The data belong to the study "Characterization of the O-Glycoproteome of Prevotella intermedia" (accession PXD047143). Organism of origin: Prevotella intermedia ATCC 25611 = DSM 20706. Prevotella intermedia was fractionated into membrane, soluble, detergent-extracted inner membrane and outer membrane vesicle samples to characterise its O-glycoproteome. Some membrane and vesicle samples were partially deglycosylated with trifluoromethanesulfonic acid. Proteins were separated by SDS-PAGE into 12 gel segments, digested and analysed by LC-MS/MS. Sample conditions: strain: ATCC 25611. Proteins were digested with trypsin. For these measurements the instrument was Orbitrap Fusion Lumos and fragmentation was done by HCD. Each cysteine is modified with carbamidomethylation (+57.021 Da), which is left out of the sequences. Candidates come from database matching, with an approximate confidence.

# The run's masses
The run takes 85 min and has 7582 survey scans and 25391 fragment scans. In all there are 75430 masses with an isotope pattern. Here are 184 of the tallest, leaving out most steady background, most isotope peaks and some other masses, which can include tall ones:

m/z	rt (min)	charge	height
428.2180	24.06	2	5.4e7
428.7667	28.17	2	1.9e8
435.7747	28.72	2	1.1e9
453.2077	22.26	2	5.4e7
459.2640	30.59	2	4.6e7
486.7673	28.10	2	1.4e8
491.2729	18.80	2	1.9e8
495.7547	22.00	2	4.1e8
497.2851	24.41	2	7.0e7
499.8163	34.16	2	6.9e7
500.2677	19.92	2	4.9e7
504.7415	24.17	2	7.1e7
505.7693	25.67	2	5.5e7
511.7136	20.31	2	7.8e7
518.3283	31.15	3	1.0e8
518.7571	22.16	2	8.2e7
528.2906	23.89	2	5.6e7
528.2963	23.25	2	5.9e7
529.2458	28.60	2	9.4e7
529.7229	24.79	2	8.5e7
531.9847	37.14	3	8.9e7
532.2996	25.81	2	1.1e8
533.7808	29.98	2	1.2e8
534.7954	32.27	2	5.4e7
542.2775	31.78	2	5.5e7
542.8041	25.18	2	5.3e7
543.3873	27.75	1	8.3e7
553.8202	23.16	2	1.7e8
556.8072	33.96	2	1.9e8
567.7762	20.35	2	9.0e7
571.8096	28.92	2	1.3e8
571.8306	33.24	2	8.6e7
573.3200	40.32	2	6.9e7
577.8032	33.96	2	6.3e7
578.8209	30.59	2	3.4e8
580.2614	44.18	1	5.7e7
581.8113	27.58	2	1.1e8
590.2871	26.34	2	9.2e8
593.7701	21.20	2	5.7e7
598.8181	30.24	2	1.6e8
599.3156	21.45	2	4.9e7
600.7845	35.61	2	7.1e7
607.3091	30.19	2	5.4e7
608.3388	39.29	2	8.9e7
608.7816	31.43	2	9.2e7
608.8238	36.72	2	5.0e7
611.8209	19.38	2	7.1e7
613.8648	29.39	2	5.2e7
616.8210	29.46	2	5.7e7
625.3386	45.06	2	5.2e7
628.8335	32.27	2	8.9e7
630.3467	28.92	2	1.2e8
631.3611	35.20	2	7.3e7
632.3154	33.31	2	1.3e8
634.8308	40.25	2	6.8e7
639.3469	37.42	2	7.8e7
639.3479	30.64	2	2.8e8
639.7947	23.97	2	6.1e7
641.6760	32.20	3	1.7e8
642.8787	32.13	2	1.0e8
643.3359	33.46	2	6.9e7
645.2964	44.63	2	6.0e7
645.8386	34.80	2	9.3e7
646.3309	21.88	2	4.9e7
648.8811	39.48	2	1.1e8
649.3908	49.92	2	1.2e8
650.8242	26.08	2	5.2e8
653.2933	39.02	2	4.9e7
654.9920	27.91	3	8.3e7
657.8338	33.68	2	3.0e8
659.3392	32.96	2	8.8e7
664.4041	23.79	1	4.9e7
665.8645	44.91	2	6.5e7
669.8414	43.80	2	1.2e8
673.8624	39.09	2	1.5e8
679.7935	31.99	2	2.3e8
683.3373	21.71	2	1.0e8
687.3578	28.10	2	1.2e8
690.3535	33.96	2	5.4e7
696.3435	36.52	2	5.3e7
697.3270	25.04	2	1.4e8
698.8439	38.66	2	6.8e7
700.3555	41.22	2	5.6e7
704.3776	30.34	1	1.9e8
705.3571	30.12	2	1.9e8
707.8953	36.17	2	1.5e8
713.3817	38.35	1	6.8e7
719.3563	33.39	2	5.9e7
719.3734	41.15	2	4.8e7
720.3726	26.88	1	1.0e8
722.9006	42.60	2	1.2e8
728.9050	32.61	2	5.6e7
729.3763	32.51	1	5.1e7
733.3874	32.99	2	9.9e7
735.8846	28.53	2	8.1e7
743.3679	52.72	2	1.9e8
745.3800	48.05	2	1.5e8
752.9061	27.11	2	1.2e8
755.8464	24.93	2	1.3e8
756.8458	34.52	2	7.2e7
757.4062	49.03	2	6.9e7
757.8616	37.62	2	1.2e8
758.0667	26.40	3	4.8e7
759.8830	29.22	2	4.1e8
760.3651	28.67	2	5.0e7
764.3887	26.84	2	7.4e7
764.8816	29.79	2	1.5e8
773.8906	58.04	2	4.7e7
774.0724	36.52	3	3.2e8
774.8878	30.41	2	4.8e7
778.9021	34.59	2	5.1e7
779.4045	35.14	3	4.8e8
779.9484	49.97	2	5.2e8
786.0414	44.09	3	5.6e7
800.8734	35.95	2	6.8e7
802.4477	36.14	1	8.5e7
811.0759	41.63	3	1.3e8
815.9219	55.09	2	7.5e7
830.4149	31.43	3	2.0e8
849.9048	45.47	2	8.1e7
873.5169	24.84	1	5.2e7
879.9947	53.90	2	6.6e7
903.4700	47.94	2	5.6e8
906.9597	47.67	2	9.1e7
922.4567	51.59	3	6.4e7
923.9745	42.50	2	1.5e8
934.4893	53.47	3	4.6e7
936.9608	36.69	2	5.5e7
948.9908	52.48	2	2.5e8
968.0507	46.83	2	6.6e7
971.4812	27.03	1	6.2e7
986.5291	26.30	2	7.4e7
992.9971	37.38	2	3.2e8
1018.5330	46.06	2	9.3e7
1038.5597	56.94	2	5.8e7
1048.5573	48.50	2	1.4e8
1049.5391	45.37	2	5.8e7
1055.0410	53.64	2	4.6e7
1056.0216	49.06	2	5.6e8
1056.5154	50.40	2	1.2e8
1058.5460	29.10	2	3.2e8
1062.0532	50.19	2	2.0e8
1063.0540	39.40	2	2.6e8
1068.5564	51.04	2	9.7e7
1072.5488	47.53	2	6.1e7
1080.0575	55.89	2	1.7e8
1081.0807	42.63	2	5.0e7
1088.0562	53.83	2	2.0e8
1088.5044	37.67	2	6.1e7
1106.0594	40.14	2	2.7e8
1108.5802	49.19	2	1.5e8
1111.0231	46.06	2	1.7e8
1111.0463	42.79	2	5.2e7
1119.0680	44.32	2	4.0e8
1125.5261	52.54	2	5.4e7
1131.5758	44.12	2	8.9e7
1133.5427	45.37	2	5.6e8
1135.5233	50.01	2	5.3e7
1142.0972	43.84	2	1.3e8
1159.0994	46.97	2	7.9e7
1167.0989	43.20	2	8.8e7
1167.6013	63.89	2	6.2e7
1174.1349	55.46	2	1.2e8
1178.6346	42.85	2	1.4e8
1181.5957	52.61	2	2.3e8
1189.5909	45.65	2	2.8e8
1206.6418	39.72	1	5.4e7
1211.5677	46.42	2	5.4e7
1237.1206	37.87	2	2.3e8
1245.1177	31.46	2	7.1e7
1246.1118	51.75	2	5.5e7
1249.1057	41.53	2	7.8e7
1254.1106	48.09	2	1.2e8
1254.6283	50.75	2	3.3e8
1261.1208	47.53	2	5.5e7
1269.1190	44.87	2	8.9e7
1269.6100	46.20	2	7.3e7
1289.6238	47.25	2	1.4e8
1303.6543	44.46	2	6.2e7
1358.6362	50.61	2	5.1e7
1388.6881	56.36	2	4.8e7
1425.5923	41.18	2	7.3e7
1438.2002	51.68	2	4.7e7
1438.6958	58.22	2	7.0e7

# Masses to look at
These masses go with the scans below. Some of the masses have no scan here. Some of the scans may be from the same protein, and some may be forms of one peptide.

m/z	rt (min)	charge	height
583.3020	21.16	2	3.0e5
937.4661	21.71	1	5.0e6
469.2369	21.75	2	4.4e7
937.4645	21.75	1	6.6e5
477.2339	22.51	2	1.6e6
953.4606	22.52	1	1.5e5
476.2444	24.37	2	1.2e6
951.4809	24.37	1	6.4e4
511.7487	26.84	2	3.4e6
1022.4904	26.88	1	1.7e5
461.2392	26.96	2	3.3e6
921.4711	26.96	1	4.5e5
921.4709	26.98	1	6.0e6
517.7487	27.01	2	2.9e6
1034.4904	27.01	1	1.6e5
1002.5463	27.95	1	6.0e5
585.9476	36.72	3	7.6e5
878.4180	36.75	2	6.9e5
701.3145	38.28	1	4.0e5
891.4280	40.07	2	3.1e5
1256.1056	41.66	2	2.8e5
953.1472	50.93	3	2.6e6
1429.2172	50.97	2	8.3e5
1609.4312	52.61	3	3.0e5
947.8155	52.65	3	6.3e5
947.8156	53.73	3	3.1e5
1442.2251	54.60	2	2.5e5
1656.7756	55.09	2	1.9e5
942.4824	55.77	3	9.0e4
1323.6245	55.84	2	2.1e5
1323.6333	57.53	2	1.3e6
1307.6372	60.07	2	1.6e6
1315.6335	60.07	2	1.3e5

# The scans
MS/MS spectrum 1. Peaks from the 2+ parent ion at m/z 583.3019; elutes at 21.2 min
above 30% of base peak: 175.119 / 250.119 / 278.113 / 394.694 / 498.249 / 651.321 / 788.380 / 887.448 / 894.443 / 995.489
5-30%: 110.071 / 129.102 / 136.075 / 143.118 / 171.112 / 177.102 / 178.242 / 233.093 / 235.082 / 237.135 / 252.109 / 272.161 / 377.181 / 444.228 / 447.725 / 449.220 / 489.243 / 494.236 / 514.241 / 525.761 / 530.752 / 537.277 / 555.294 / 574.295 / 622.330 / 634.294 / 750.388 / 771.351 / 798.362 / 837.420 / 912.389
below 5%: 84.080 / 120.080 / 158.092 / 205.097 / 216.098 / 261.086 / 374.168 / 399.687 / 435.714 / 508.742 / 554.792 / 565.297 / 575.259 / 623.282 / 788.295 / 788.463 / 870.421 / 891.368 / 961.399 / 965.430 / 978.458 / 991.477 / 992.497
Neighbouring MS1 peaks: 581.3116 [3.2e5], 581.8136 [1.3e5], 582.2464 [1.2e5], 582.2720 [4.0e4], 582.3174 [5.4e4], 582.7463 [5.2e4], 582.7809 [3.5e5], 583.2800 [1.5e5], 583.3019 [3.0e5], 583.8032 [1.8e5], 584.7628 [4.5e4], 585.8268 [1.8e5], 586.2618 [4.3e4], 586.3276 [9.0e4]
ID: GLTGSQKGFDR
Estimated confidence: secure, 99%
Other contenders: nothing close
Peak assignments: imm. K-NH3 at 84.080, imm. F at 120.080, a2 at 143.118, y1-NH3 at 158.092, b2 at 171.112, y1 at 175.119, b3 at 272.161, int TGSQ at 374.168, y8(2+) at 447.725, y9-H2O(2+) at 489.243, y4 at 494.236, y9(2+) at 498.249, y10(2+) at 554.792, y10(2+) isotope at 555.294, precursor-H2O(2+) at 574.295, y5 at 622.330, y6 at 750.388, y7 at 837.420, y8 at 894.443, y9-NH3 at 978.458, b10 at 991.477, y9 at 995.489

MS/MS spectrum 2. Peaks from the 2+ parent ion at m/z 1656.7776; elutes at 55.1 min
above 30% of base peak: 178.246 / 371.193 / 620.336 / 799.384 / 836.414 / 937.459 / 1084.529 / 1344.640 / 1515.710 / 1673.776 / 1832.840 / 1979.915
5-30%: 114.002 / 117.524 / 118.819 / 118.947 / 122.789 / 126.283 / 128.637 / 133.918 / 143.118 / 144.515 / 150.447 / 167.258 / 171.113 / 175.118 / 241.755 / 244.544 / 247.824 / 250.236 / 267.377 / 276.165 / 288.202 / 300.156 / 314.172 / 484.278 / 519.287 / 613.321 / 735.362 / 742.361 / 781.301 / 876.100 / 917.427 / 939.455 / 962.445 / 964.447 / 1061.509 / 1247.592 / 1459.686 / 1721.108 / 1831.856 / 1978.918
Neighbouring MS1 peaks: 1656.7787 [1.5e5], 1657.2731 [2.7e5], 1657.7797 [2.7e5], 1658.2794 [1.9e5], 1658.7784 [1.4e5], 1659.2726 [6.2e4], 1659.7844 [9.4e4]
ID: AVEALEEGYVCIFSAGTGNPYFTTDTGSSLR
Estimated confidence: secure, 99%
Other contenders: nothing close
Peak assignments: a2 at 143.118, b2 at 171.113, y1 at 175.118, y2 at 288.202, b3 at 300.156, int EAL at 314.172, b4 at 371.193, b5 at 484.278, y5 at 519.287, b6 at 613.321, y6 at 620.336, y7 at 735.362, b7 at 742.361, b8 at 799.384, y8 at 836.414, y9 at 937.459, b9 at 962.445, b10 at 1061.509, y10 at 1084.529, y11 at 1247.592, y12 at 1344.640, y14 at 1515.710, y16 at 1673.776, y18 at 1831.856, y19 at 1978.918, y19 isotope at 1979.915

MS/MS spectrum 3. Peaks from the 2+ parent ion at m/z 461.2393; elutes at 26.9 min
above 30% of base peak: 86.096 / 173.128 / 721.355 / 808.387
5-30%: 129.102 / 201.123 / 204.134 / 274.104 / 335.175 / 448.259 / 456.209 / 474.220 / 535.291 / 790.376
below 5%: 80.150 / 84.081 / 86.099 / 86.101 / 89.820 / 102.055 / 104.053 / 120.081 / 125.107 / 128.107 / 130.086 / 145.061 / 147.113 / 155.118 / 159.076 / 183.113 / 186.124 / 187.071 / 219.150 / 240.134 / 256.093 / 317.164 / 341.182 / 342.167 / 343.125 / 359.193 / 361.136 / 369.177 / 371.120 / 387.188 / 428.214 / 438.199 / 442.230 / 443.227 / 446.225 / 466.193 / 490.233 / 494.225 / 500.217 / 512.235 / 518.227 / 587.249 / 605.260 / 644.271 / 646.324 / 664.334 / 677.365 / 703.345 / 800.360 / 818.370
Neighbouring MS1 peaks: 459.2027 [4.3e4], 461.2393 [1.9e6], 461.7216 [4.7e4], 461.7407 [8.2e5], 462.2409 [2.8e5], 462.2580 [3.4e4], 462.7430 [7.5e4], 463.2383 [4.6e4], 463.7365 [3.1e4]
ID: LSGESLMGK
Estimated confidence: secure, 99%
Other contenders: nothing close
Peak assignments: imm. K-NH3 at 84.081, imm. L/I at 86.096, imm. E at 102.055, imm. M at 104.053, y1-H2O at 129.102, y1-NH3 at 130.086, int SG at 145.061, y1 at 147.113, int GE-CO at 159.076, a2 at 173.128, b2-H2O at 183.113, y2-H2O at 186.124, int GE at 187.071, b2 at 201.123, y2 at 204.134, b3-H2O at 240.134, int SGE-H2O at 256.093, int SGE at 274.104, y3-H2O at 317.164, y3 at 335.175, a4 at 359.193, int SGES at 361.136, b4-H2O at 369.177, b4 at 387.188, a5 at 446.225, y4 at 448.259, b5-H2O at 456.209, b5 at 474.220, y5 at 535.291, y6-H2O at 646.324, y6 at 664.334, y7-H2O at 703.345, y7 at 721.355, y8-H2O at 790.376, y8 at 808.387

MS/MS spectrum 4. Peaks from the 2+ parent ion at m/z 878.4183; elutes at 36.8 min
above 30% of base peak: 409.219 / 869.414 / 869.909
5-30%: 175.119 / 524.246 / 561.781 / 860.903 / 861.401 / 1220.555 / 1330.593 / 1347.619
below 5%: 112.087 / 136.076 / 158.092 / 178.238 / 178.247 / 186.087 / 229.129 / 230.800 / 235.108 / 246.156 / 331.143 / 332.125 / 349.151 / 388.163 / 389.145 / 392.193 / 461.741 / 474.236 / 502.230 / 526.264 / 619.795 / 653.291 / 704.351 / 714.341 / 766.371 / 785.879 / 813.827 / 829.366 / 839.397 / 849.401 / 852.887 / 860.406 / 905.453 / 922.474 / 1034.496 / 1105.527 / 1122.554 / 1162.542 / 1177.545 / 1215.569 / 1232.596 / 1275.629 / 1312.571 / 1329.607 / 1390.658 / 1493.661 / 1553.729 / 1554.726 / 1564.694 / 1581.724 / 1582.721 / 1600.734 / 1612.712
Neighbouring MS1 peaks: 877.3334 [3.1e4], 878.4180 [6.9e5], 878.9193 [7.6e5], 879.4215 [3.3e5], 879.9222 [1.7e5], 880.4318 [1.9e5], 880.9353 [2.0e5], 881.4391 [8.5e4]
ID: QGYGIDAERLEDYAR
Estimated confidence: secure, 99%
Other contenders: nothing close
Peak assignments: imm. R-NH3 at 112.087, imm. Y at 136.076, a2 at 158.092, y1 at 175.119, b2 at 186.087, y2-NH3 at 229.129, int YA at 235.108, y2 at 246.156, b3-H2O at 331.143, b3-NH3 at 332.125, b3 at 349.151, b4-H2O at 388.163, b4-NH3 at 389.145, y3-NH3 at 392.193, y3 at 409.219, y7(2+) at 461.741, b5-NH3 at 502.230, y4 at 524.246, y8(2+) at 526.264, y9(2+) at 561.781, y5 at 653.291, y12(2+) at 704.351, y6 at 766.371, y13(2+) at 785.879, precursor-H2O(2+) at 869.414, precursor-NH3(2+) at 869.909, y7-NH3 at 905.453, y7 at 922.474, y8-NH3 at 1034.496, y9-NH3 at 1105.527, y9 at 1122.554, b11-NH3 at 1215.569, y10-NH3 at 1220.555, b11 at 1232.596, b12-H2O at 1329.607, b12-NH3 at 1330.593, b12 at 1347.619, y12-NH3 at 1390.658, b13-NH3 at 1493.661, y13-NH3 at 1553.729, y13-NH3 isotope at 1554.726, b14-NH3 at 1564.694, b14 at 1581.724, b14 isotope at 1582.721

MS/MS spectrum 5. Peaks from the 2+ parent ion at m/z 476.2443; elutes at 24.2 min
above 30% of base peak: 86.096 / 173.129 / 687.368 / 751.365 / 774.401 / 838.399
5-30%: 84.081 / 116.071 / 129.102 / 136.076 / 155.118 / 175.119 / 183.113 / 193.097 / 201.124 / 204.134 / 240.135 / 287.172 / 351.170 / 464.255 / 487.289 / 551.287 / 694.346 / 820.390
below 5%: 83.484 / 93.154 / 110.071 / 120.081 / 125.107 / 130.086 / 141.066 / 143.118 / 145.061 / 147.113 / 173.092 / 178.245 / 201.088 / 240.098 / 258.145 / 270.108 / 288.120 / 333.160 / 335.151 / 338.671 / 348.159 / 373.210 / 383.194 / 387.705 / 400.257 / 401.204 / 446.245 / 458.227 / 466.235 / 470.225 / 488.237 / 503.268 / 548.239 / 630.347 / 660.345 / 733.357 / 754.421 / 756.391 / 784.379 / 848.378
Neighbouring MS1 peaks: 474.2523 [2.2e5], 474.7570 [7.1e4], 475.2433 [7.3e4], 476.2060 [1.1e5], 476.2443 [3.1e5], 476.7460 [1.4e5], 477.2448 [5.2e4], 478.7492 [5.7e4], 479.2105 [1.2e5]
Compared with scan 3, this peptide measures about 30.01 Da heavier. Shared peaks include scan 3's b2, y1 and y2. Moved by the same mass: that scan's y6 to 694.346, y7 to 751.365, y8 to 838.399.
ID: LSGE[+14.0157]SLM[+15.9949]GK
Estimated confidence: probable, 90%
Other contenders: nothing close
Peak assignments: imm. K-NH3 at 84.081, imm. L/I at 86.096, y1-H2O at 129.102, y1-NH3 at 130.086, int SG at 145.061, y1 at 147.113, int GE[+14.0157]-CO at 173.092, a2 at 173.129, b2-H2O at 183.113, int GE[+14.0157] at 201.088, b2 at 201.124, y2 at 204.134, b3-H2O at 240.135, b3 at 258.145, int SGE[+14.0157]-H2O at 270.108, y3-CH4SO at 287.172, int SGE[+14.0157] at 288.120, y3-H2O at 333.160, y6-H2O(2+) at 338.671, int SLM[+15.9949] at 348.159, y3 at 351.170, a4 at 373.210, b4-H2O at 383.194, y4-CH4SO at 400.257, b4 at 401.204, y4-H2O at 446.245, y4 at 464.255, b5-H2O at 470.225, y5-CH4SO at 487.289, b5 at 488.237, y5 at 551.287, y6-CH4SO at 630.347, y7-CH4SO at 687.368, y6 at 694.346, y7-H2O at 733.357, y7 at 751.365, y8-CH4SO at 774.401, y8-H2O at 820.390, y8 at 838.399

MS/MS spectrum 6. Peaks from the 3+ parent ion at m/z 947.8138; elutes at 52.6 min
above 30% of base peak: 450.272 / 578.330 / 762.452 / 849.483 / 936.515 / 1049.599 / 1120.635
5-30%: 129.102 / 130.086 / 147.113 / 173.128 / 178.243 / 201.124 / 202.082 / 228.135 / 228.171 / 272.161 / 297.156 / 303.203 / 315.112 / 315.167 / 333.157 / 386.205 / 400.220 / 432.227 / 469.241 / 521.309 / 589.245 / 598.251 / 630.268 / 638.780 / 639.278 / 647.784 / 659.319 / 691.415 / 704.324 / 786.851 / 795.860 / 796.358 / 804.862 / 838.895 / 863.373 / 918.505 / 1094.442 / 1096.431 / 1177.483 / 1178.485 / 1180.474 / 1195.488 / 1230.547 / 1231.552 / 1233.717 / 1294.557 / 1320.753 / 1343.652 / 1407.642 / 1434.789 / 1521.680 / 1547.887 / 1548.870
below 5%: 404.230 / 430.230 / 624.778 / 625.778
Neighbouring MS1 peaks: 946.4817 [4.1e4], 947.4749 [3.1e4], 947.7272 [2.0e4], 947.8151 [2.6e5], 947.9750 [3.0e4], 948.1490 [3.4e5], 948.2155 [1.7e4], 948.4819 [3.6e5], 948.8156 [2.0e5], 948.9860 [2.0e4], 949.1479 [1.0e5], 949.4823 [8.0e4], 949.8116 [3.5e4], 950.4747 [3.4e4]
ID: VKGDQMGM[+15.9949]CATVINSLALSSALGAFGVK
Estimated confidence: probable, 90%
Other contenders: VKGDQM[+15.9949]GMCATVINSLALSSALGAFGVK - outside chance, 10%
Peak assignments (top candidate): y1-H2O at 129.102, y1-NH3 at 130.086, y1 at 147.113, int TV-CO at 173.128, int TV at 201.124, int NS at 202.082, int IN at 228.135, b2 at 228.171, int ATV at 272.161, int INS-H2O at 297.156, y3 at 303.203, int INS at 315.167, int GAFG at 333.157, int NSLA at 386.205, b4 at 400.220, y4 at 450.272, y5 at 521.309, y6 at 578.330, b11-H2O(2+) at 589.245, b11(2+) at 598.251, b12-H2O(2+) at 638.780, b12-H2O(2+) isotope at 639.278, b12(2+) at 647.784, b6 at 659.319, y7 at 691.415, b13(2+) at 704.324, y8 at 762.452, b15-H2O(2+) at 795.860, b15-NH3(2+) at 796.358, b15(2+) at 804.862, y9 at 849.483, b8 at 863.373, y10-H2O at 918.505, y10 at 936.515, y11 at 1049.599, b10 at 1094.442, y12 at 1120.635, b11-H2O at 1177.483, b11-H2O isotope at 1178.485, b11 at 1195.488, y13 at 1233.717, b12 at 1294.557, y14 at 1320.753, b13-CH4SO at 1343.652, b13 at 1407.642, y15 at 1434.789, b14 at 1521.680, y16 at 1547.887

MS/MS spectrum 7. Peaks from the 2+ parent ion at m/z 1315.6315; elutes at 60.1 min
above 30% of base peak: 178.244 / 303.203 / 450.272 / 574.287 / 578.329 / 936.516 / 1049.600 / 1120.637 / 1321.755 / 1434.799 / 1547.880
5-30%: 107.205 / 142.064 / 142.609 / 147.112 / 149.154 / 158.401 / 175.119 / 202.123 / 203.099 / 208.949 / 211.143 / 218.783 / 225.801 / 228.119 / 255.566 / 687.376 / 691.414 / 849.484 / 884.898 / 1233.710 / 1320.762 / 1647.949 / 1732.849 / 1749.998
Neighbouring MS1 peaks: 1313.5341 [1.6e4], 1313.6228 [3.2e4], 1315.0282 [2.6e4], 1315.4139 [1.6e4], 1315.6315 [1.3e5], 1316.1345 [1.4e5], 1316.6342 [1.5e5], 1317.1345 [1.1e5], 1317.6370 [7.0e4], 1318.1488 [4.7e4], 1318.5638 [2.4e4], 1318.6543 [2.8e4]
ID: GDQMGMCATMINSLALSSALGAFGVK
Estimated confidence: secure, 99%
Other contenders: nothing close
Peak assignments: y1 at 147.112, y3 at 303.203, y4 at 450.272, y6 at 578.329, y7 at 691.414, y9 at 849.484, y10 at 936.516, y11 at 1049.600, y12 at 1120.637, y13 at 1233.710, y14 at 1320.762, y15 at 1434.799, y16 at 1547.880

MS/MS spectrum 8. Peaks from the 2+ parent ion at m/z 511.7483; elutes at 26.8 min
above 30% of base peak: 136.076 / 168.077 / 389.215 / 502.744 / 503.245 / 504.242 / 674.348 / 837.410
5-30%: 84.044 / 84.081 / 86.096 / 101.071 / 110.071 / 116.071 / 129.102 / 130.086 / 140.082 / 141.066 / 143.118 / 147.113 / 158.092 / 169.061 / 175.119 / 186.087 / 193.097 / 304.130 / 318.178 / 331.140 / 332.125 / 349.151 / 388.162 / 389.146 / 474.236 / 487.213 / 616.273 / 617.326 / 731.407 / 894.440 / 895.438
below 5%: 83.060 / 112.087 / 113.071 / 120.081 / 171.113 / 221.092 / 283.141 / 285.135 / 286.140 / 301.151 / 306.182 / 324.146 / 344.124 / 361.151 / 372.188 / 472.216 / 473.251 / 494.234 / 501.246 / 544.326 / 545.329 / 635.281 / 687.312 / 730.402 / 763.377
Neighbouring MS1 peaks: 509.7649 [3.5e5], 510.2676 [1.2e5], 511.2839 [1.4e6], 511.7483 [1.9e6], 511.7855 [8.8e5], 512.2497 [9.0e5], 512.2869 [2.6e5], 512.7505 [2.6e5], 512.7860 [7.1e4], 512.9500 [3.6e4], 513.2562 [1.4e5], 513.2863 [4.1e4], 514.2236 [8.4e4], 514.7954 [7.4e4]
Against scan 4, this peptide measures about 733.34 Da lighter. Shared peaks include scan 4's b2, b3 and y1. Shifted by that mass: scan 4's y9 to 389.215 (y3 here).
ID: QGYGIDAE[+14.0157]R
Estimated confidence: probable, 90%
Other contenders: nothing close
Peak assignments: imm. Q-NH3 at 84.044, imm. L/I at 86.096, a1 at 101.071, imm. R-NH3 at 112.087, imm. Y at 136.076, int GI-CO at 143.118, a2 at 158.092, b2-H2O at 168.077, b2-NH3 at 169.061, int GI at 171.113, y1 at 175.119, b2 at 186.087, int GY-CO at 193.097, int GY at 221.092, int GID at 286.140, y2-NH3 at 301.151, y2 at 318.178, b3-H2O at 331.140, b3-NH3 at 332.125, b3 at 349.151, y3-NH3 at 372.188, b4-H2O at 388.162, b4-NH3 at 389.146, y3 at 389.215, y4-NH3 at 487.213, b5-H2O at 501.246, precursor-H2O(2+) at 502.744, y4 at 504.242, b6-H2O at 616.273, y5 at 617.326, y6 at 674.348, b7-H2O at 687.312, y7 at 837.410, y8 at 894.440, y8 isotope at 895.438

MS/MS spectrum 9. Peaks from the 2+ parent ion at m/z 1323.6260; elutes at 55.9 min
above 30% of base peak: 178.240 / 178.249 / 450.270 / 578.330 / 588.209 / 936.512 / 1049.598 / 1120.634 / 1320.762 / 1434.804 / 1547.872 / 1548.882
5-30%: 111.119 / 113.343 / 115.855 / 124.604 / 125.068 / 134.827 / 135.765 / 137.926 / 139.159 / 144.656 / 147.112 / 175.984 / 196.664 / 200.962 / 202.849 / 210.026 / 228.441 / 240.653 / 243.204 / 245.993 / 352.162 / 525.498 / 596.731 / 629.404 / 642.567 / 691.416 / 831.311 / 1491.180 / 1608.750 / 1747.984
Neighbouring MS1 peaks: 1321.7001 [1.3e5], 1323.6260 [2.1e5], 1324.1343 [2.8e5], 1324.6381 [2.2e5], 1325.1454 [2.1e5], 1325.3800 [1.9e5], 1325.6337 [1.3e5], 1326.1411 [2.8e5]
ID: GDQMGMCATM[+15.9949]INSLALSSALGAFGVK
Estimated confidence: outside chance, 30%
Other contenders: GDQM[+15.9949]GMCATMINSLALSSALGAFGVK - outside chance, 30%; GDQMGM[+15.9949]CATMINSLALSSALGAFGVK - outside chance, 25%
Peak assignments (top candidate): y1 at 147.112, y4 at 450.270, y6 at 578.330, y7 at 691.416, y10 at 936.512, y11 at 1049.598, y12 at 1120.634, y14 at 1320.762, y15 at 1434.804, y16 at 1547.872, y16 isotope at 1548.882

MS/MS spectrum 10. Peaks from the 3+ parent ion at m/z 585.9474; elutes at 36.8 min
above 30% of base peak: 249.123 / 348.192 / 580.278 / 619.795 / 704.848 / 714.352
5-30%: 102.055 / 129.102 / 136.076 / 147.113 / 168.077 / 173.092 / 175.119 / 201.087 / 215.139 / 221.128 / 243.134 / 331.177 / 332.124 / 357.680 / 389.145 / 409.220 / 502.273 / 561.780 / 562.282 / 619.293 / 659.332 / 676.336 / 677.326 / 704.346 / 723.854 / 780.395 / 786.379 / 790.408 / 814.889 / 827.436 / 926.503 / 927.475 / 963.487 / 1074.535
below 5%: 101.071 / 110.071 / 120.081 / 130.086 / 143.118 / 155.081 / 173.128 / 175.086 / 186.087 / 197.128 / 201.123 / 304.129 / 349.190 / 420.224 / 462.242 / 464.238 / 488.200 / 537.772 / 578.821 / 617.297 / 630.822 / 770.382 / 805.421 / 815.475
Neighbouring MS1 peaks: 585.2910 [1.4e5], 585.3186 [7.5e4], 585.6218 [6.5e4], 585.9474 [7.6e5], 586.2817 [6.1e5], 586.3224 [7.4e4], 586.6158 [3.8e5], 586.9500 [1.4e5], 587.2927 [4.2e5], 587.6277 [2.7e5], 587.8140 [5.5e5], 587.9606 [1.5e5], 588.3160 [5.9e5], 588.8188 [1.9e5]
The same neutral mass as scan 4, in a different charge state and at about the same time. Recurring here: scan 4's b2, y1, y3, y9(2+) and y12(2+).
ID: QGYGIDAERLEDYAR
Estimated confidence: probable, 90%
Other contenders: nothing close
Peak assignments: a1 at 101.071, imm. E at 102.055, imm. Y at 136.076, b2-H2O at 168.077, y1 at 175.119, b2 at 186.087, b3-NH3 at 332.124, b4-NH3 at 389.145, y3 at 409.220, y9(2+) at 561.780, y10(2+) at 619.293, y12(2+) at 704.346

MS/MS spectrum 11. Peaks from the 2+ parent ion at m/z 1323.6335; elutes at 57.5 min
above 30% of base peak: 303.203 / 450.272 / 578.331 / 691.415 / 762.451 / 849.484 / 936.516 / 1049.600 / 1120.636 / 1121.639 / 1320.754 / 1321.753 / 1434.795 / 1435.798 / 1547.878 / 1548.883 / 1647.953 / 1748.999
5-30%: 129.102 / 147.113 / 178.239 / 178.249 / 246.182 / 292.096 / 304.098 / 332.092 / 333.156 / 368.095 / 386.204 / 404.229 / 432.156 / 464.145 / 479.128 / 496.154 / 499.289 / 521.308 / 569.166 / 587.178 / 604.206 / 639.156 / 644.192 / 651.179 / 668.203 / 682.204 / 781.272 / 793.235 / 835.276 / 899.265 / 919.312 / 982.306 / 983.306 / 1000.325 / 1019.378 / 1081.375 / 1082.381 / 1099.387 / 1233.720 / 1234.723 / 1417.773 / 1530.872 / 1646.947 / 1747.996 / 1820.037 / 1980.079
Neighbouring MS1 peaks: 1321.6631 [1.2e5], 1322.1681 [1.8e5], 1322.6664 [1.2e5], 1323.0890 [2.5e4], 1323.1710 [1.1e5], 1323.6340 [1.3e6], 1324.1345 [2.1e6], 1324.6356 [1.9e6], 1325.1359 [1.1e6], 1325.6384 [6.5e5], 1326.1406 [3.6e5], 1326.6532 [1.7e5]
Compared with scan 6, this peptide measures about 195.17 Da lighter. Recurring here: that scan's y9, y10, y11, y12, y13, y14, y15 and y16. Shifted by that mass: scan 6's b6 to 464.145 (b4 here), b8 to 668.203 (b6 here), b10 to 899.265 (b8 here), b11 to 1000.325 (b9 here), b12 to 1099.387 (b10 here).
ID: GDQM[+31.9898]GM[+15.9949]CATVINSLALSSALGAFGVK
Estimated confidence: probable, 85%
Other contenders: something unlisted - outside chance, 15%
Peak assignments: y1-H2O at 129.102, y1 at 147.113, y2 at 246.182, int QM[+31.9898] at 292.096, y3 at 303.203, int GAFG at 333.156, int M[+31.9898]GM[+15.9949] at 368.095, int NSLA at 386.204, y4 at 450.272, b4 at 464.145, int QM[+31.9898]GM[+15.9949] at 496.154, y5 at 521.308, y6 at 578.331, b6-CH4SO at 604.206, b6-NH3 at 651.179, b6 at 668.203, y7 at 691.415, y8 at 762.451, b8-CH4SO at 835.276, y9 at 849.484, b8 at 899.265, y10 at 936.516, b9-H2O at 982.306, b9 at 1000.325, y11 at 1049.600, b10-H2O at 1081.375, b10-H2O isotope at 1082.381, b10 at 1099.387, y12 at 1120.636, y12 isotope at 1121.639, y13 at 1233.720, y13 isotope at 1234.723, y14 at 1320.754, y14 isotope at 1321.753, y15-NH3 at 1417.773, y15 at 1434.795, y15 isotope at 1435.798, y16 at 1547.878, y16 isotope at 1548.883, y17 at 1646.947, y17 isotope at 1647.953, y18 at 1747.996, y18 isotope at 1748.999

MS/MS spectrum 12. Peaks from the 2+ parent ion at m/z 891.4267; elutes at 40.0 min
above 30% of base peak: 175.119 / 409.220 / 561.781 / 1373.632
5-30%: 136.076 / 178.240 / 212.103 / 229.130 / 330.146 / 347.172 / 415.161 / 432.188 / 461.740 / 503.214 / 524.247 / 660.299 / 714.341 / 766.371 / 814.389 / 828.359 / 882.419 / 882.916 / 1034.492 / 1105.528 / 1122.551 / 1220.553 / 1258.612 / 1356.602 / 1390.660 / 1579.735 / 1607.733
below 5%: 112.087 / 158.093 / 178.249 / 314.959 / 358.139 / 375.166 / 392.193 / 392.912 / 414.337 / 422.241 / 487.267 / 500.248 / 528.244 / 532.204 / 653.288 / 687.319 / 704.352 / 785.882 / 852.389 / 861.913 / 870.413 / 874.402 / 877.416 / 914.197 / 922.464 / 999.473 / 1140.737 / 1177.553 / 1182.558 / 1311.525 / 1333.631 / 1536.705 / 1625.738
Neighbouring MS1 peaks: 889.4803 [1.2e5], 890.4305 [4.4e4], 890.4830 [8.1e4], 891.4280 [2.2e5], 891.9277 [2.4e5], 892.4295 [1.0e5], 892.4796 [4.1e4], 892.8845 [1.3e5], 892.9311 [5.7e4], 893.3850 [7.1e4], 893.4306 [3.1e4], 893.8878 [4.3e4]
Relative to scan 4, this peptide measures about 26.02 Da heavier. Recurring here: that scan's y4, y5, y6, y7(2+), y9, y9(2+), y12(2+) and y13(2+). Moved by the same mass: scan 4's b2 to 212.103, b3 to 375.166, b11 to 1258.612, b12 to 1373.632, b14 to 1607.733.
ID: [+26.0157]-QGYGIDAERLEDYAR
Estimated confidence: favoured, 80%
Other contenders: something unlisted - outside chance, 20%
Peak assignments: imm. R-NH3 at 112.087, imm. Y at 136.076, y1-NH3 at 158.093, y1 at 175.119, b2 at 212.103, y2-NH3 at 229.130, a3 at 347.172, b3-NH3 at 358.139, b3 at 375.166, y3-NH3 at 392.193, y3 at 409.220, b4-NH3 at 415.161, b4 at 432.188, y7(2+) at 461.740, y4 at 524.247, b5-NH3 at 528.244, y9(2+) at 561.781, y5 at 653.288, b6 at 660.299, b12(2+) at 687.319, y12(2+) at 704.352, y6 at 766.371, y13(2+) at 785.882, y14(2+) at 814.389, precursor-H2O(2+) at 882.419, precursor-NH3(2+) at 882.916, y8-NH3 at 1034.492, y9-NH3 at 1105.528, y9 at 1122.551, y10-NH3 at 1220.553, b11 at 1258.612, y11-NH3 at 1333.631, b12-NH3 at 1356.602, b12 at 1373.632, y12-NH3 at 1390.660, b13 at 1536.705, a14 at 1579.735, b14 at 1607.733

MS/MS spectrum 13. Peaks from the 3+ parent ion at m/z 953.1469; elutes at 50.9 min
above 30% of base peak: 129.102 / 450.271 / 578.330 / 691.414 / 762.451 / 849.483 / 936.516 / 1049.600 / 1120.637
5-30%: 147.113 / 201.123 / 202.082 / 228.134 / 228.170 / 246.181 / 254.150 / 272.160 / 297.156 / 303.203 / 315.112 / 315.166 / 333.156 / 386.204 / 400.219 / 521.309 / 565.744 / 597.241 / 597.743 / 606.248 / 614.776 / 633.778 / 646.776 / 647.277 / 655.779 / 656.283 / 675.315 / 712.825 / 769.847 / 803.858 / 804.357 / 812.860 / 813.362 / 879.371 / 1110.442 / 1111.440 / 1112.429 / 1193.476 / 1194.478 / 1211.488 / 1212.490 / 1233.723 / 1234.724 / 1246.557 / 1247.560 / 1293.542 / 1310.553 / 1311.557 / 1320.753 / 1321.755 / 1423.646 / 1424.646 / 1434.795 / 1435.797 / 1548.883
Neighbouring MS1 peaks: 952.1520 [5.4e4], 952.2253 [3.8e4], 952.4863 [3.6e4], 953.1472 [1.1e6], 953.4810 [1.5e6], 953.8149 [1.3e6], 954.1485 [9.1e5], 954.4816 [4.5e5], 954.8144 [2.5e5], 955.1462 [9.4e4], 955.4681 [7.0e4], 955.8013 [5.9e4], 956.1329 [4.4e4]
Against scan 6, this peptide measures about 16.00 Da heavier. Recurring here: that scan's y8, y9, y10, y11, y12, y13, y14 and y15. Moved by the same mass, divided by the ion's charge: scan 6's b6 to 675.315, b8 to 879.371, b10 to 1110.442, b11 to 1211.488, b11(2+) to 606.248.
ID: VKGDQM[+15.9949]GM[+15.9949]CATVINSLALSSALGAFGVK
Estimated confidence: secure, 99%
Other contenders: nothing close
Peak assignments: y1-H2O at 129.102, y1 at 147.113, int TV at 201.123, int NS at 202.082, int IN at 228.134, b2 at 228.170, y2 at 246.181, int ATV-H2O at 254.150, int ATV at 272.160, int INS-H2O at 297.156, y3 at 303.203, int INS at 315.166, int GAFG at 333.156, int NSLA at 386.204, b4 at 400.219, y4 at 450.271, y5 at 521.309, y6 at 578.330, b11-H2O(2+) at 597.241, b11-H2O(2+) isotope at 597.743, b11(2+) at 606.248, b12-H2O(2+) at 646.776, b12-H2O(2+) isotope at 647.277, b12(2+) at 655.779, b12(2+) isotope at 656.283, b6 at 675.315, y7 at 691.414, y8 at 762.451, b15-H2O(2+) at 803.858, b15-H2O(2+) isotope at 804.357, b15(2+) at 812.860, b15(2+) isotope at 813.362, y9 at 849.483, b8 at 879.371, y10 at 936.516, y11 at 1049.600, b10 at 1110.442, b10 isotope at 1111.440, y12 at 1120.637, b11-H2O at 1193.476, b11-H2O isotope at 1194.478, b11 at 1211.488, b11 isotope at 1212.490, y13 at 1233.723, y13 isotope at 1234.724, b12-CH4SO at 1246.557, b12-CH4SO isotope at 1247.560, b12 at 1310.553, b12 isotope at 1311.557, y14 at 1320.753, y14 isotope at 1321.755, b13 at 1423.646, b13 isotope at 1424.646, y15 at 1434.795, y15 isotope at 1435.797

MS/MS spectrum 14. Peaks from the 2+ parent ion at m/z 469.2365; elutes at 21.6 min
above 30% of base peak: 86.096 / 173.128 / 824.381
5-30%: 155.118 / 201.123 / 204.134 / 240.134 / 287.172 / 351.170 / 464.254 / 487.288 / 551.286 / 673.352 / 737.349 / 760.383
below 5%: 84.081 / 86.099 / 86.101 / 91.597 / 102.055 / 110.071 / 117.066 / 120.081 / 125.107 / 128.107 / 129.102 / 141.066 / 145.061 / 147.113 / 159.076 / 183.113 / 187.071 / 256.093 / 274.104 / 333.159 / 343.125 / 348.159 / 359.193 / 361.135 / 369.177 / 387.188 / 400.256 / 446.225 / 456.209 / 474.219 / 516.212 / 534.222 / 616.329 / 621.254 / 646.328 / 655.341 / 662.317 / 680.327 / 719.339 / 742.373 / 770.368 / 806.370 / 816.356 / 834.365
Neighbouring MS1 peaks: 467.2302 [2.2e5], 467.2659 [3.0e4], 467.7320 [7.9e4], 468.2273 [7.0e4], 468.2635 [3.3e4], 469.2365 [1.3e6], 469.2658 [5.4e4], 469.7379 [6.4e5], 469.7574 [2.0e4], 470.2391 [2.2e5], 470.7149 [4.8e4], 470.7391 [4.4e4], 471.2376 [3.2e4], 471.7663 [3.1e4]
Relative to scan 5, this peptide measures about 14.02 Da lighter. The peaks in common include that scan's b2, y1, y2, y3, y4 and y5. Shifted by that mass: that scan's b4 to 387.188, b5 to 474.219, y6 to 680.327, y7 to 737.349, y8 to 824.381.
ID: LSGESLM[+15.9949]GK
Estimated confidence: secure, 99%
Other contenders: nothing close
Peak assignments: imm. K-NH3 at 84.081, imm. L/I at 86.096, imm. E at 102.055, int SG-CO at 117.066, y1-H2O at 129.102, int SG at 145.061, y1 at 147.113, int GE-CO at 159.076, a2 at 173.128, b2-H2O at 183.113, int GE at 187.071, b2 at 201.123, y2 at 204.134, b3-H2O at 240.134, int SGE-H2O at 256.093, int SGE at 274.104, y3-CH4SO at 287.172, y3-H2O at 333.159, int SLM[+15.9949] at 348.159, y3 at 351.170, a4 at 359.193, int SGES at 361.135, y7(2+) at 369.177, b4 at 387.188, y4-CH4SO at 400.256, a5 at 446.225, b5-H2O at 456.209, y4 at 464.254, b5 at 474.219, y5-CH4SO at 487.288, y5 at 551.286, y6-CH4SO at 616.329, y6-H2O at 662.317, y7-CH4SO at 673.352, y6 at 680.327, y7-H2O at 719.339, y7 at 737.349, y8-CH4SO at 760.383, y8-H2O at 806.370, y8 at 824.381

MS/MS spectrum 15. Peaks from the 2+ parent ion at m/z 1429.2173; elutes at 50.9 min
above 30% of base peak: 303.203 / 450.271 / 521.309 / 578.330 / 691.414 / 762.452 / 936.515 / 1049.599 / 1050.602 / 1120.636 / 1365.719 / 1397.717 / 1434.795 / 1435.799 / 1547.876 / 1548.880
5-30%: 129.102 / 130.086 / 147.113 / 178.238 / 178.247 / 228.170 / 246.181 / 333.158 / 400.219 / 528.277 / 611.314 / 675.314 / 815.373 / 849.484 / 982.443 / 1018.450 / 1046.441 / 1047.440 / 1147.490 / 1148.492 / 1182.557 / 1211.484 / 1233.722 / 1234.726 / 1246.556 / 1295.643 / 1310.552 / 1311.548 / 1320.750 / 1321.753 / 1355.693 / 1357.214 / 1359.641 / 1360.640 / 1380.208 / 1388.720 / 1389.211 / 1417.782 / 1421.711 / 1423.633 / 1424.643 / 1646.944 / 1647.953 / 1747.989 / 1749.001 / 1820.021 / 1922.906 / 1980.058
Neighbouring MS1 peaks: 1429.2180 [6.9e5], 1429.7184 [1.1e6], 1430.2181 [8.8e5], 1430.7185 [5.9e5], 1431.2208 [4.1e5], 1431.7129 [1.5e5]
The same neutral mass as scan 13, in a different charge state and at about the same time. Shared peaks include that scan's y8, y9, y10, y11, y12, y13, y14 and y15.
ID: VKGDQM[+15.9949]GM[+15.9949]CATVINSLALSSALGAFGVK
Estimated confidence: secure, 99%
Other contenders: nothing close
Peak assignments: y1-H2O at 129.102, y1-NH3 at 130.086, y1 at 147.113, b2 at 228.170, y2 at 246.181, y3 at 303.203, int GAFG at 333.158, b4 at 400.219, y4 at 450.271, y5 at 521.309, b5 at 528.277, y6 at 578.330, b6-CH4SO at 611.314, b6 at 675.314, y7 at 691.414, y8 at 762.452, b8-CH4SO at 815.373, y9 at 849.484, y10 at 936.515, b10-CH4SO at 1046.441, y11 at 1049.599, y11 isotope at 1050.602, y12 at 1120.636, b11-CH4SO at 1147.490, b11 at 1211.484, y13 at 1233.722, y13 isotope at 1234.726, b12-CH4SO at 1246.556, b12 at 1310.552, y14 at 1320.750, y14 isotope at 1321.753, b13-CH4SO at 1359.641, b13 at 1423.633, b13 isotope at 1424.643, y15 at 1434.795, y15 isotope at 1435.799, y16 at 1547.876, y16 isotope at 1548.880, y17 at 1646.944, y17 isotope at 1647.953, y18 at 1747.989, y18 isotope at 1749.001

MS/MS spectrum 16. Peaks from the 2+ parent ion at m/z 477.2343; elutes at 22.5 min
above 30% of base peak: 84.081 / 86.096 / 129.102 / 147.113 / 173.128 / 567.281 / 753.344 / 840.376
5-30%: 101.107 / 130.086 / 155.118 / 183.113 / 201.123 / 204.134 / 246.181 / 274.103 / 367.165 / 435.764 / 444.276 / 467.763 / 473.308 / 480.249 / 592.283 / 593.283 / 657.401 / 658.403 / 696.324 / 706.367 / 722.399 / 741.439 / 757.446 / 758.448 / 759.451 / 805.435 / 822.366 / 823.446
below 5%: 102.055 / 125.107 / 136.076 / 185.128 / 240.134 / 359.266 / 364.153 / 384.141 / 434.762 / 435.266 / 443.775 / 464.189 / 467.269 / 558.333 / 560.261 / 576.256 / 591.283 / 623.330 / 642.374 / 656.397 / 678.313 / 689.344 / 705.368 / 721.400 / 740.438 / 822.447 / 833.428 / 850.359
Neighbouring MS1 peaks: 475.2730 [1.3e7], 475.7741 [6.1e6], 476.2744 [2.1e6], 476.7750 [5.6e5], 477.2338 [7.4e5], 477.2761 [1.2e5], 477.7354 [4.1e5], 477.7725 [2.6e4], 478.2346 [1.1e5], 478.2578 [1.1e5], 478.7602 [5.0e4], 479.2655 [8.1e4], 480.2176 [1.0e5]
Against scan 3, this peptide measures about 31.99 Da heavier. Recurring here: scan 3's b2, y1 and y2. Moved by the same mass: that scan's y3 to 367.165, y4 to 480.249, y5 to 567.281, y6 to 696.324, y7 to 753.344.
ID: LSGESLM[+31.9898]GK
Estimated confidence: probable, 90%
Other contenders: nothing close
Peak assignments: imm. K-NH3 at 84.081, imm. L/I at 86.096, imm. K at 101.107, imm. E at 102.055, y1-H2O at 129.102, y1-NH3 at 130.086, y1 at 147.113, a2 at 173.128, b2-H2O at 183.113, b2 at 201.123, y2 at 204.134, b3-H2O at 240.134, int SGE at 274.103, int SLM[+31.9898] at 364.153, y3 at 367.165, y4 at 480.249, y5 at 567.281, y6-H2O at 678.313, y6 at 696.324, y7 at 753.344, y8-H2O at 822.366, y8 at 840.376

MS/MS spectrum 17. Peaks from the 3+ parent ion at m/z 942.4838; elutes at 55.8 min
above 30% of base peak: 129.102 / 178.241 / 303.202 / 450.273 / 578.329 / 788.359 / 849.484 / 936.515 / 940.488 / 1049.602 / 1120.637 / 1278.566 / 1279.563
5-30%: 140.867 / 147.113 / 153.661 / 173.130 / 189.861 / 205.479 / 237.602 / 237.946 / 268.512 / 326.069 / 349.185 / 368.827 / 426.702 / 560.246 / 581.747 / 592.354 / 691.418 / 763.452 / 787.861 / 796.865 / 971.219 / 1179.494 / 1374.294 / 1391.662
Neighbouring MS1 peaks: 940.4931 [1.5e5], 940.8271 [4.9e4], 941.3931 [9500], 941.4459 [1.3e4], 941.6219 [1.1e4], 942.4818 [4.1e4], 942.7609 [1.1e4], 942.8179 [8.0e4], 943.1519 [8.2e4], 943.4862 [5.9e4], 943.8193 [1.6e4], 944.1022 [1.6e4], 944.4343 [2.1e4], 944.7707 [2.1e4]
Compared with scan 6, this peptide measures about 15.99 Da lighter. Shared peaks include that scan's y3, y4, y6, y7, y9, y10, y11 and y12. Shifted by that mass, divided by the ion's charge: that scan's b11 to 1179.494, b12 to 1278.566, b13 to 1391.662, b15(2+) to 796.865.
ID: VKGDQMGMCATVINSLALSSALGAFGVK
Estimated confidence: probable, 90%
Other contenders: nothing close
Peak assignments: y1-H2O at 129.102, y1 at 147.113, y3 at 303.202, y4 at 450.273, y6 at 578.329, b11-NH3(2+) at 581.747, y7 at 691.418, b15-H2O(2+) at 787.861, b15-NH3(2+) at 788.359, b15(2+) at 796.865, y9 at 849.484, y10 at 936.515, y11 at 1049.602, y12 at 1120.637, b11 at 1179.494, b12 at 1278.566, b12 isotope at 1279.563, b13 at 1391.662

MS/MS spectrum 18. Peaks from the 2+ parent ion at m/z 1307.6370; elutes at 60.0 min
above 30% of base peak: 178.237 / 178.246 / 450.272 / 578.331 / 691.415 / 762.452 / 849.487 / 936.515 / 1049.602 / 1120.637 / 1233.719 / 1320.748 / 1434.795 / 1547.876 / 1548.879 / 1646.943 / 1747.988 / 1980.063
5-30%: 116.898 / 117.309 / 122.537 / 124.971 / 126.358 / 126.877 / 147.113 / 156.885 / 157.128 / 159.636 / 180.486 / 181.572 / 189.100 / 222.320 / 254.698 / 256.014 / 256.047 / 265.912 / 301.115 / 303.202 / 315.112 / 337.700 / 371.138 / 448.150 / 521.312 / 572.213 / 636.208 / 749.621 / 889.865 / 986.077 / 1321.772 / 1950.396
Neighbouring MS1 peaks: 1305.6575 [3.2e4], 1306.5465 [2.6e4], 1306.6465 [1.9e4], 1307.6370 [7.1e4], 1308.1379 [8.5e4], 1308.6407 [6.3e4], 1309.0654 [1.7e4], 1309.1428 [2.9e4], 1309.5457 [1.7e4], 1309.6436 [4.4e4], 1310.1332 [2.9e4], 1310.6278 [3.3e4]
Against scan 11, this peptide measures about 31.99 Da lighter. Shared peaks include scan 11's y11, y12, y13, y14, y15, y16, y17 and y18. Moved by the same mass: that scan's b6 to 636.208.
ID: GDQM[+15.9949]GMCATVINSLALSSALGAFGVK
Estimated confidence: probable, 90%
Other contenders: GDQMGM[+15.9949]CATVINSLALSSALGAFGVK - outside chance, 10%
Peak assignments (top candidate): y1 at 147.113, b3 at 301.115, y3 at 303.202, b4 at 448.150, y4 at 450.272, y5 at 521.312, b6-CH4SO at 572.213, y6 at 578.331, b6 at 636.208, y7 at 691.415, y8 at 762.452, y9 at 849.487, y10 at 936.515, y11 at 1049.602, y12 at 1120.637, y13 at 1233.719, y14 at 1320.748, y15 at 1434.795, y16 at 1547.876, y16 isotope at 1548.879, y17 at 1646.943, y18 at 1747.988

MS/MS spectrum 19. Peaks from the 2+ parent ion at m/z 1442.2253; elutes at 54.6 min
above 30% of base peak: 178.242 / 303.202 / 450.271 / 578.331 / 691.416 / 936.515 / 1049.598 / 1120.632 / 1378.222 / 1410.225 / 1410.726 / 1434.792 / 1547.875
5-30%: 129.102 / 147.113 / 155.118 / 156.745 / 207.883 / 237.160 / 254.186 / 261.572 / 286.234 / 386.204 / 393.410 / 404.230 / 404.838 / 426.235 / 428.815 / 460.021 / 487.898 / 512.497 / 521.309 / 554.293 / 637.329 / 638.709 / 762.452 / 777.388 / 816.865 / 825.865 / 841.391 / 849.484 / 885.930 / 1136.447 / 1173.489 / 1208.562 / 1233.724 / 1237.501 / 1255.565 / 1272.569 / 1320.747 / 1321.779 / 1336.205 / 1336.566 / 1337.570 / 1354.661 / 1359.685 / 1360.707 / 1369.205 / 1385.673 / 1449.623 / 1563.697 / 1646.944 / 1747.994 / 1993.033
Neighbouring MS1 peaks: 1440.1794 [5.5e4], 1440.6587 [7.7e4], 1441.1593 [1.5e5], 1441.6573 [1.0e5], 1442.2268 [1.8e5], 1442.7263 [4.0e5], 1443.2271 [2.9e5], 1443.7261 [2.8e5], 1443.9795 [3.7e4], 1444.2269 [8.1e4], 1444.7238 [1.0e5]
Relative to scan 15, this peptide measures about 26.02 Da heavier. Shared peaks include scan 15's y11, y12, y13, y14, y15, y16, y17 and y18. Shifted by that mass: scan 15's b11 to 1237.501, b12 to 1336.566.
ID: VK[+42.0106]GDQM[+15.9949]GMCATVINSLALSSALGAFGVK
Estimated confidence: uncertain, 55%
Other contenders: [+42.0106]-VKGDQM[+15.9949]GMCATVINSLALSSALGAFGVK - outside chance, 20%; [+42.0106]-VKGDQMGM[+15.9949]CATVINSLALSSALGAFGVK - outside chance, 10%; something unlisted - outside chance, 15%
Peak assignments (top candidate): y1-H2O at 129.102, y1 at 147.113, y3 at 303.202, int NSLA at 386.204, y4 at 450.271, y5 at 521.309, y6 at 578.331, y7 at 691.416, y8 at 762.452, b15-H2O(2+) at 816.865, b15(2+) at 825.865, b8-CH4SO at 841.391, y9 at 849.484, y10 at 936.515, y11 at 1049.598, y12 at 1120.632, b10 at 1136.447, y13 at 1233.724, b11 at 1237.501, b12-CH4SO at 1272.569, y14 at 1320.747, b12 at 1336.566, b12 isotope at 1337.570, precursor-CH4SO(2+) at 1410.225, precursor-CH4SO(2+) isotope at 1410.726, y15 at 1434.792, y16 at 1547.875, b14 at 1563.697, y17 at 1646.944, y18 at 1747.994

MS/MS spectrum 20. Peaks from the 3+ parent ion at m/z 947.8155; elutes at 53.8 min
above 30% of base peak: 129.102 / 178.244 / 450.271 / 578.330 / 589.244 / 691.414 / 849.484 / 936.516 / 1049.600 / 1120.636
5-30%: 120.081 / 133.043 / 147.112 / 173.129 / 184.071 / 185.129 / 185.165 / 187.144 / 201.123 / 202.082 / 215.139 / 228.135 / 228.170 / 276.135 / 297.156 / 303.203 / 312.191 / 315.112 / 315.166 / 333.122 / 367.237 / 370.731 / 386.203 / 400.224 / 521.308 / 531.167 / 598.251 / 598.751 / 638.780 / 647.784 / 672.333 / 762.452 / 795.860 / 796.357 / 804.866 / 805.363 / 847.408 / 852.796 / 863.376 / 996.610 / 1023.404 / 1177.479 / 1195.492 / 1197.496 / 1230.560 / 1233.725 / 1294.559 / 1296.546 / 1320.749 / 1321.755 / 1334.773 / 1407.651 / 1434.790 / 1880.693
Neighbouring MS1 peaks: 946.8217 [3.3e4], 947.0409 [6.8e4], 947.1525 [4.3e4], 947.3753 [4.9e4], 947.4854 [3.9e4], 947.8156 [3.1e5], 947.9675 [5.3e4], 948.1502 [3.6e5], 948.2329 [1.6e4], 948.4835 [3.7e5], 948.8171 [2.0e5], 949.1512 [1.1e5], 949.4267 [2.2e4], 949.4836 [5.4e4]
The same precursor as scan 6. A modification may sit on another residue here, which would move the fragments between the two sites. Shared peaks include that scan's y8, y9, y10, y11, y12, y13, y14 and y15.
ID: VKGDQM[+15.9949]GMCATVINSLALSSALGAFGVK
Estimated confidence: favoured, 65%
Other contenders: VKGDQMGM[+15.9949]CATVINSLALSSALGAFGVK - outside chance, 30%
Peak assignments (top candidate): imm. F at 120.081, y1-H2O at 129.102, imm. C(cam) at 133.043, y1 at 147.112, int TV-CO at 173.129, int NS-H2O at 184.071, int LA at 185.129, int TV at 201.123, int NS at 202.082, int IN at 228.135, b2 at 228.170, int GAF at 276.135, int INS-H2O at 297.156, y3 at 303.203, int INS at 315.166, int QM[+15.9949]G at 333.122, int NSLA at 386.203, b4 at 400.224, y4 at 450.271, y5 at 521.308, y6 at 578.330, b11-H2O(2+) at 589.244, b11(2+) at 598.251, b11(2+) isotope at 598.751, b12-H2O(2+) at 638.780, b12(2+) at 647.784, y7 at 691.414, y8 at 762.452, b15-H2O(2+) at 795.860, b15-NH3(2+) at 796.357, b15(2+) at 804.866, b15(2+) isotope at 805.363, y9 at 849.484, b8 at 863.376, y10 at 936.516, b9 at 1023.404, y11 at 1049.600, y12 at 1120.636, b11-H2O at 1177.479, b11 at 1195.492, b12-CH4SO at 1230.560, y13 at 1233.725, b12 at 1294.559, y14 at 1320.749, y14 isotope at 1321.755, b13 at 1407.651, y15 at 1434.790

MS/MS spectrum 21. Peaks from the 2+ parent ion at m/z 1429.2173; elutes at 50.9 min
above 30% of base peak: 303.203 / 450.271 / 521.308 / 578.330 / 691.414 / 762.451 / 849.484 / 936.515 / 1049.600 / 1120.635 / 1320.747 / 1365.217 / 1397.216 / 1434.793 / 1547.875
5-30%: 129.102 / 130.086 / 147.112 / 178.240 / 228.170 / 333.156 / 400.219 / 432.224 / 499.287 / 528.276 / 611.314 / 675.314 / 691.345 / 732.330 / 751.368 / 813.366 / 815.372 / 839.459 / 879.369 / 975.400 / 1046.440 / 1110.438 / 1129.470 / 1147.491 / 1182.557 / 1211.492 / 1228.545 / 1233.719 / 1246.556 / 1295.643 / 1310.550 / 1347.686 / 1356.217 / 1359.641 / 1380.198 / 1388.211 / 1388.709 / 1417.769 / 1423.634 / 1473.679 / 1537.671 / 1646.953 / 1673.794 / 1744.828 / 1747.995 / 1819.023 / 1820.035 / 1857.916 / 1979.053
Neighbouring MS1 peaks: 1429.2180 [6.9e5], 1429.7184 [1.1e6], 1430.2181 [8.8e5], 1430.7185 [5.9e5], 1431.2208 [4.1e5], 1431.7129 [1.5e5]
The same precursor as scan 15 and at about the same time. Shared peaks include that scan's y11, y12, y13, y14, y15, y16, y17 and y18.
ID: VKGDQM[+15.9949]GM[+15.9949]CATVINSLALSSALGAFGVK
Estimated confidence: secure, 99%
Other contenders: nothing close
Peak assignments: y1-H2O at 129.102, y1-NH3 at 130.086, y1 at 147.112, b2 at 228.170, y3 at 303.203, int GAFG at 333.156, b4 at 400.219, y4 at 450.271, y5 at 521.308, b5 at 528.276, y6 at 578.330, b6-CH4SO at 611.314, b6 at 675.314, y7 at 691.414, b7 at 732.330, y8 at 762.451, b8-CH4SO at 815.372, y9 at 849.484, b8 at 879.369, y10 at 936.515, b9-CH4SO at 975.400, b10-CH4SO at 1046.440, y11 at 1049.600, b10 at 1110.438, y12 at 1120.635, b11-CH4SO at 1147.491, b11 at 1211.492, y13 at 1233.719, b12-CH4SO at 1246.556, b12 at 1310.550, y14 at 1320.747, b13-CH4SO at 1359.641, precursor-CH4SO(2+) at 1397.216, y15-NH3 at 1417.769, b13 at 1423.634, y15 at 1434.793, b14-CH4SO at 1473.679, b14 at 1537.671, y16 at 1547.875, y17 at 1646.953, b16-CH4SO at 1673.794, b17-CH4SO at 1744.828, y18 at 1747.995, y19 at 1819.023, y19 isotope at 1820.035, b18-CH4SO at 1857.916, y20 at 1979.053

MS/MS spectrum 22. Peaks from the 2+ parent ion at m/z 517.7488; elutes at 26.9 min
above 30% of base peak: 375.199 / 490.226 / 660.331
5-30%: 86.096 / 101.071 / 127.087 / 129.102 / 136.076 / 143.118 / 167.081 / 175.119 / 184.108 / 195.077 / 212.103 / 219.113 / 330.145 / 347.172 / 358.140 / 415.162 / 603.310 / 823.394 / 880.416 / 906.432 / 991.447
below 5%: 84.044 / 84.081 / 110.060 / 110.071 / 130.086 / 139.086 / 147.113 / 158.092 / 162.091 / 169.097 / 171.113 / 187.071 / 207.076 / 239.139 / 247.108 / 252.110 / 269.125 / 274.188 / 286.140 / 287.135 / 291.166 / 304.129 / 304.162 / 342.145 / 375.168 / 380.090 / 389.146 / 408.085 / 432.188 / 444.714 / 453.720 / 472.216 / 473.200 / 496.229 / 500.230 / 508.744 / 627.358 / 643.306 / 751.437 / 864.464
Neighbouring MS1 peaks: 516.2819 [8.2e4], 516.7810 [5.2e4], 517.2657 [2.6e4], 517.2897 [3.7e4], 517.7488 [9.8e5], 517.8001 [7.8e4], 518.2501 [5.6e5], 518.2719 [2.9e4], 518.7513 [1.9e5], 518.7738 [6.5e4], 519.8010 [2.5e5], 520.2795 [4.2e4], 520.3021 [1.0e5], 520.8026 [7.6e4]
ID: [+26.0157]-QGYGIDAER
Estimated confidence: probable, 85%
Other contenders: something unlisted - outside chance, 15%
Peak assignments: imm. E-H2O at 84.044, imm. L/I at 86.096, imm. Q at 101.071, a1 at 127.087, imm. Y at 136.076, int GI-CO at 143.118, y1-NH3 at 158.092, int GI at 171.113, y1 at 175.119, a2 at 184.108, int DA at 187.071, b2-NH3 at 195.077, b2 at 212.103, int GID at 286.140, y2-NH3 at 287.135, y2 at 304.162, a3 at 347.172, b3-NH3 at 358.140, b3 at 375.168, y3 at 375.199, b4-NH3 at 415.162, b4 at 432.188, y4-H2O at 472.216, y4-NH3 at 473.200, y4 at 490.226, precursor-H2O(2+) at 508.744, y5 at 603.310, y6-NH3 at 643.306, y6 at 660.331, y7 at 823.394, y8 at 880.416

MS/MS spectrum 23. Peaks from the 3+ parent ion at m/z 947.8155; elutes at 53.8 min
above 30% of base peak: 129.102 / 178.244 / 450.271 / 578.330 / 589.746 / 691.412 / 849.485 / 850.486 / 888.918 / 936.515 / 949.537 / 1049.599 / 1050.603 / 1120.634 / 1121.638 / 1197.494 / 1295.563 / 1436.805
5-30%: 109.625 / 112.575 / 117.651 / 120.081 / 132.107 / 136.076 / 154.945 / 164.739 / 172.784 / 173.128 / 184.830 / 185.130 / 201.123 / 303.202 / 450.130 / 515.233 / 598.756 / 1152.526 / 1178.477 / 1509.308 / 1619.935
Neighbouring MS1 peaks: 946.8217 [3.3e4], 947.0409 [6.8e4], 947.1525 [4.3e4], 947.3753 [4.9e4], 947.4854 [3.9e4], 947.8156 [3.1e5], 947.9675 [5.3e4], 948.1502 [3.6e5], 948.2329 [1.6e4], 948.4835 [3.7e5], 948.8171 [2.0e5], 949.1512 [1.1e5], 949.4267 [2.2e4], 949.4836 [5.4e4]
ID: VKGDQM[+15.9949]GMCATVINSLALSSALGAFGVK
Estimated confidence: uncertain, 45%
Other contenders: VKGDQMGM[+15.9949]CATVINSLALSSALGAFGVK - uncertain, 40%
Peak assignments (top candidate): imm. F at 120.081, y1-H2O at 129.102, y3 at 303.202, y4 at 450.271, y6 at 578.330, y7 at 691.412, y9 at 849.485, y10 at 936.515, y11 at 1049.599, y12 at 1120.634, y12 isotope at 1121.638

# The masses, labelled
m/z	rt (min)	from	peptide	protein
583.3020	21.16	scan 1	GLTGSQKGFDR	pyrH
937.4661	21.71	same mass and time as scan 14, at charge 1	LSGESLM[+15.9949]GK	pyrH
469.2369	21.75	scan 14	LSGESLM[+15.9949]GK	pyrH
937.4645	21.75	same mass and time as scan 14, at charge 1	LSGESLM[+15.9949]GK	pyrH
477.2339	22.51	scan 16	LSGESLM[+31.9898]GK	pyrH
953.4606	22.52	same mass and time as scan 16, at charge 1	LSGESLM[+31.9898]GK	pyrH
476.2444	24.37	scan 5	LSGE[+14.0157]SLM[+15.9949]GK	pyrH
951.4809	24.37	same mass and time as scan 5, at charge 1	LSGE[+14.0157]SLM[+15.9949]GK	pyrH
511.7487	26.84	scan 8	QGYGIDAE[+14.0157]R	pyrH
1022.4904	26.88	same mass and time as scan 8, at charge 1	QGYGIDAE[+14.0157]R	pyrH
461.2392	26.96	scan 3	LSGESLMGK	pyrH
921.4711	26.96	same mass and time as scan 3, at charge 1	LSGESLMGK	pyrH
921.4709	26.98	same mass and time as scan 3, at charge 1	LSGESLMGK	pyrH
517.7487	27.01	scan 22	[+26.0157]-QGYGIDAER	pyrH
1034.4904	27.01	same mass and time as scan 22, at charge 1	[+26.0157]-QGYGIDAER	pyrH
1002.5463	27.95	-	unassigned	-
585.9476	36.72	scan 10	QGYGIDAERLEDYAR	pyrH
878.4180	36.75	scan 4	QGYGIDAERLEDYAR	pyrH
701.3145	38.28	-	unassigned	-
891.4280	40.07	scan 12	[+26.0157]-QGYGIDAERLEDYAR (uncertain)	pyrH, if the peptide is right
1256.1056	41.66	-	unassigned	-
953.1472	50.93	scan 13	VKGDQM[+15.9949]GM[+15.9949]CATVINSLALSSALGAFGVK	pyrH
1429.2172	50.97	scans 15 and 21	VKGDQM[+15.9949]GM[+15.9949]CATVINSLALSSALGAFGVK	pyrH
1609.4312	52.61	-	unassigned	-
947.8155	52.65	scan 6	VKGDQMGM[+15.9949]CATVINSLALSSALGAFGVK (site uncertain)	pyrH
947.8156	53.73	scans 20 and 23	VKGDQM[+15.9949]GMCATVINSLALSSALGAFGVK (site uncertain)	pyrH
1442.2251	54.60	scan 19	VK[+42.0106]GDQM[+15.9949]GMCATVINSLALSSALGAFGVK (site uncertain)	pyrH
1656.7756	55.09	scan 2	AVEALEEGYVCIFSAGTGNPYFTTDTGSSLR	a variant or close relative of pyrH
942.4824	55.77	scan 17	VKGDQMGMCATVINSLALSSALGAFGVK	pyrH
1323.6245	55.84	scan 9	GDQMGMCATM[+15.9949]INSLALSSALGAFGVK (site uncertain)	a variant or close relative of pyrH
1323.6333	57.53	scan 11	GDQM[+31.9898]GM[+15.9949]CATVINSLALSSALGAFGVK	pyrH
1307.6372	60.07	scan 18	GDQM[+15.9949]GMCATVINSLALSSALGAFGVK (site uncertain)	pyrH
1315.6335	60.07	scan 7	GDQMGMCATMINSLALSSALGAFGVK	a variant or close relative of pyrH

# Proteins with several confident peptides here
- Scans 1, 2, 3, 4, 5, 6, 7, 8, 9, 10, 11, 13, 14, 15, 16, 17, 18, 19, 20, 21, 22 and 23: 8 peptides of Uridylate kinase (pyrH, A0A2A6EDY8) or of its close relatives. Scan 12 may belong here too.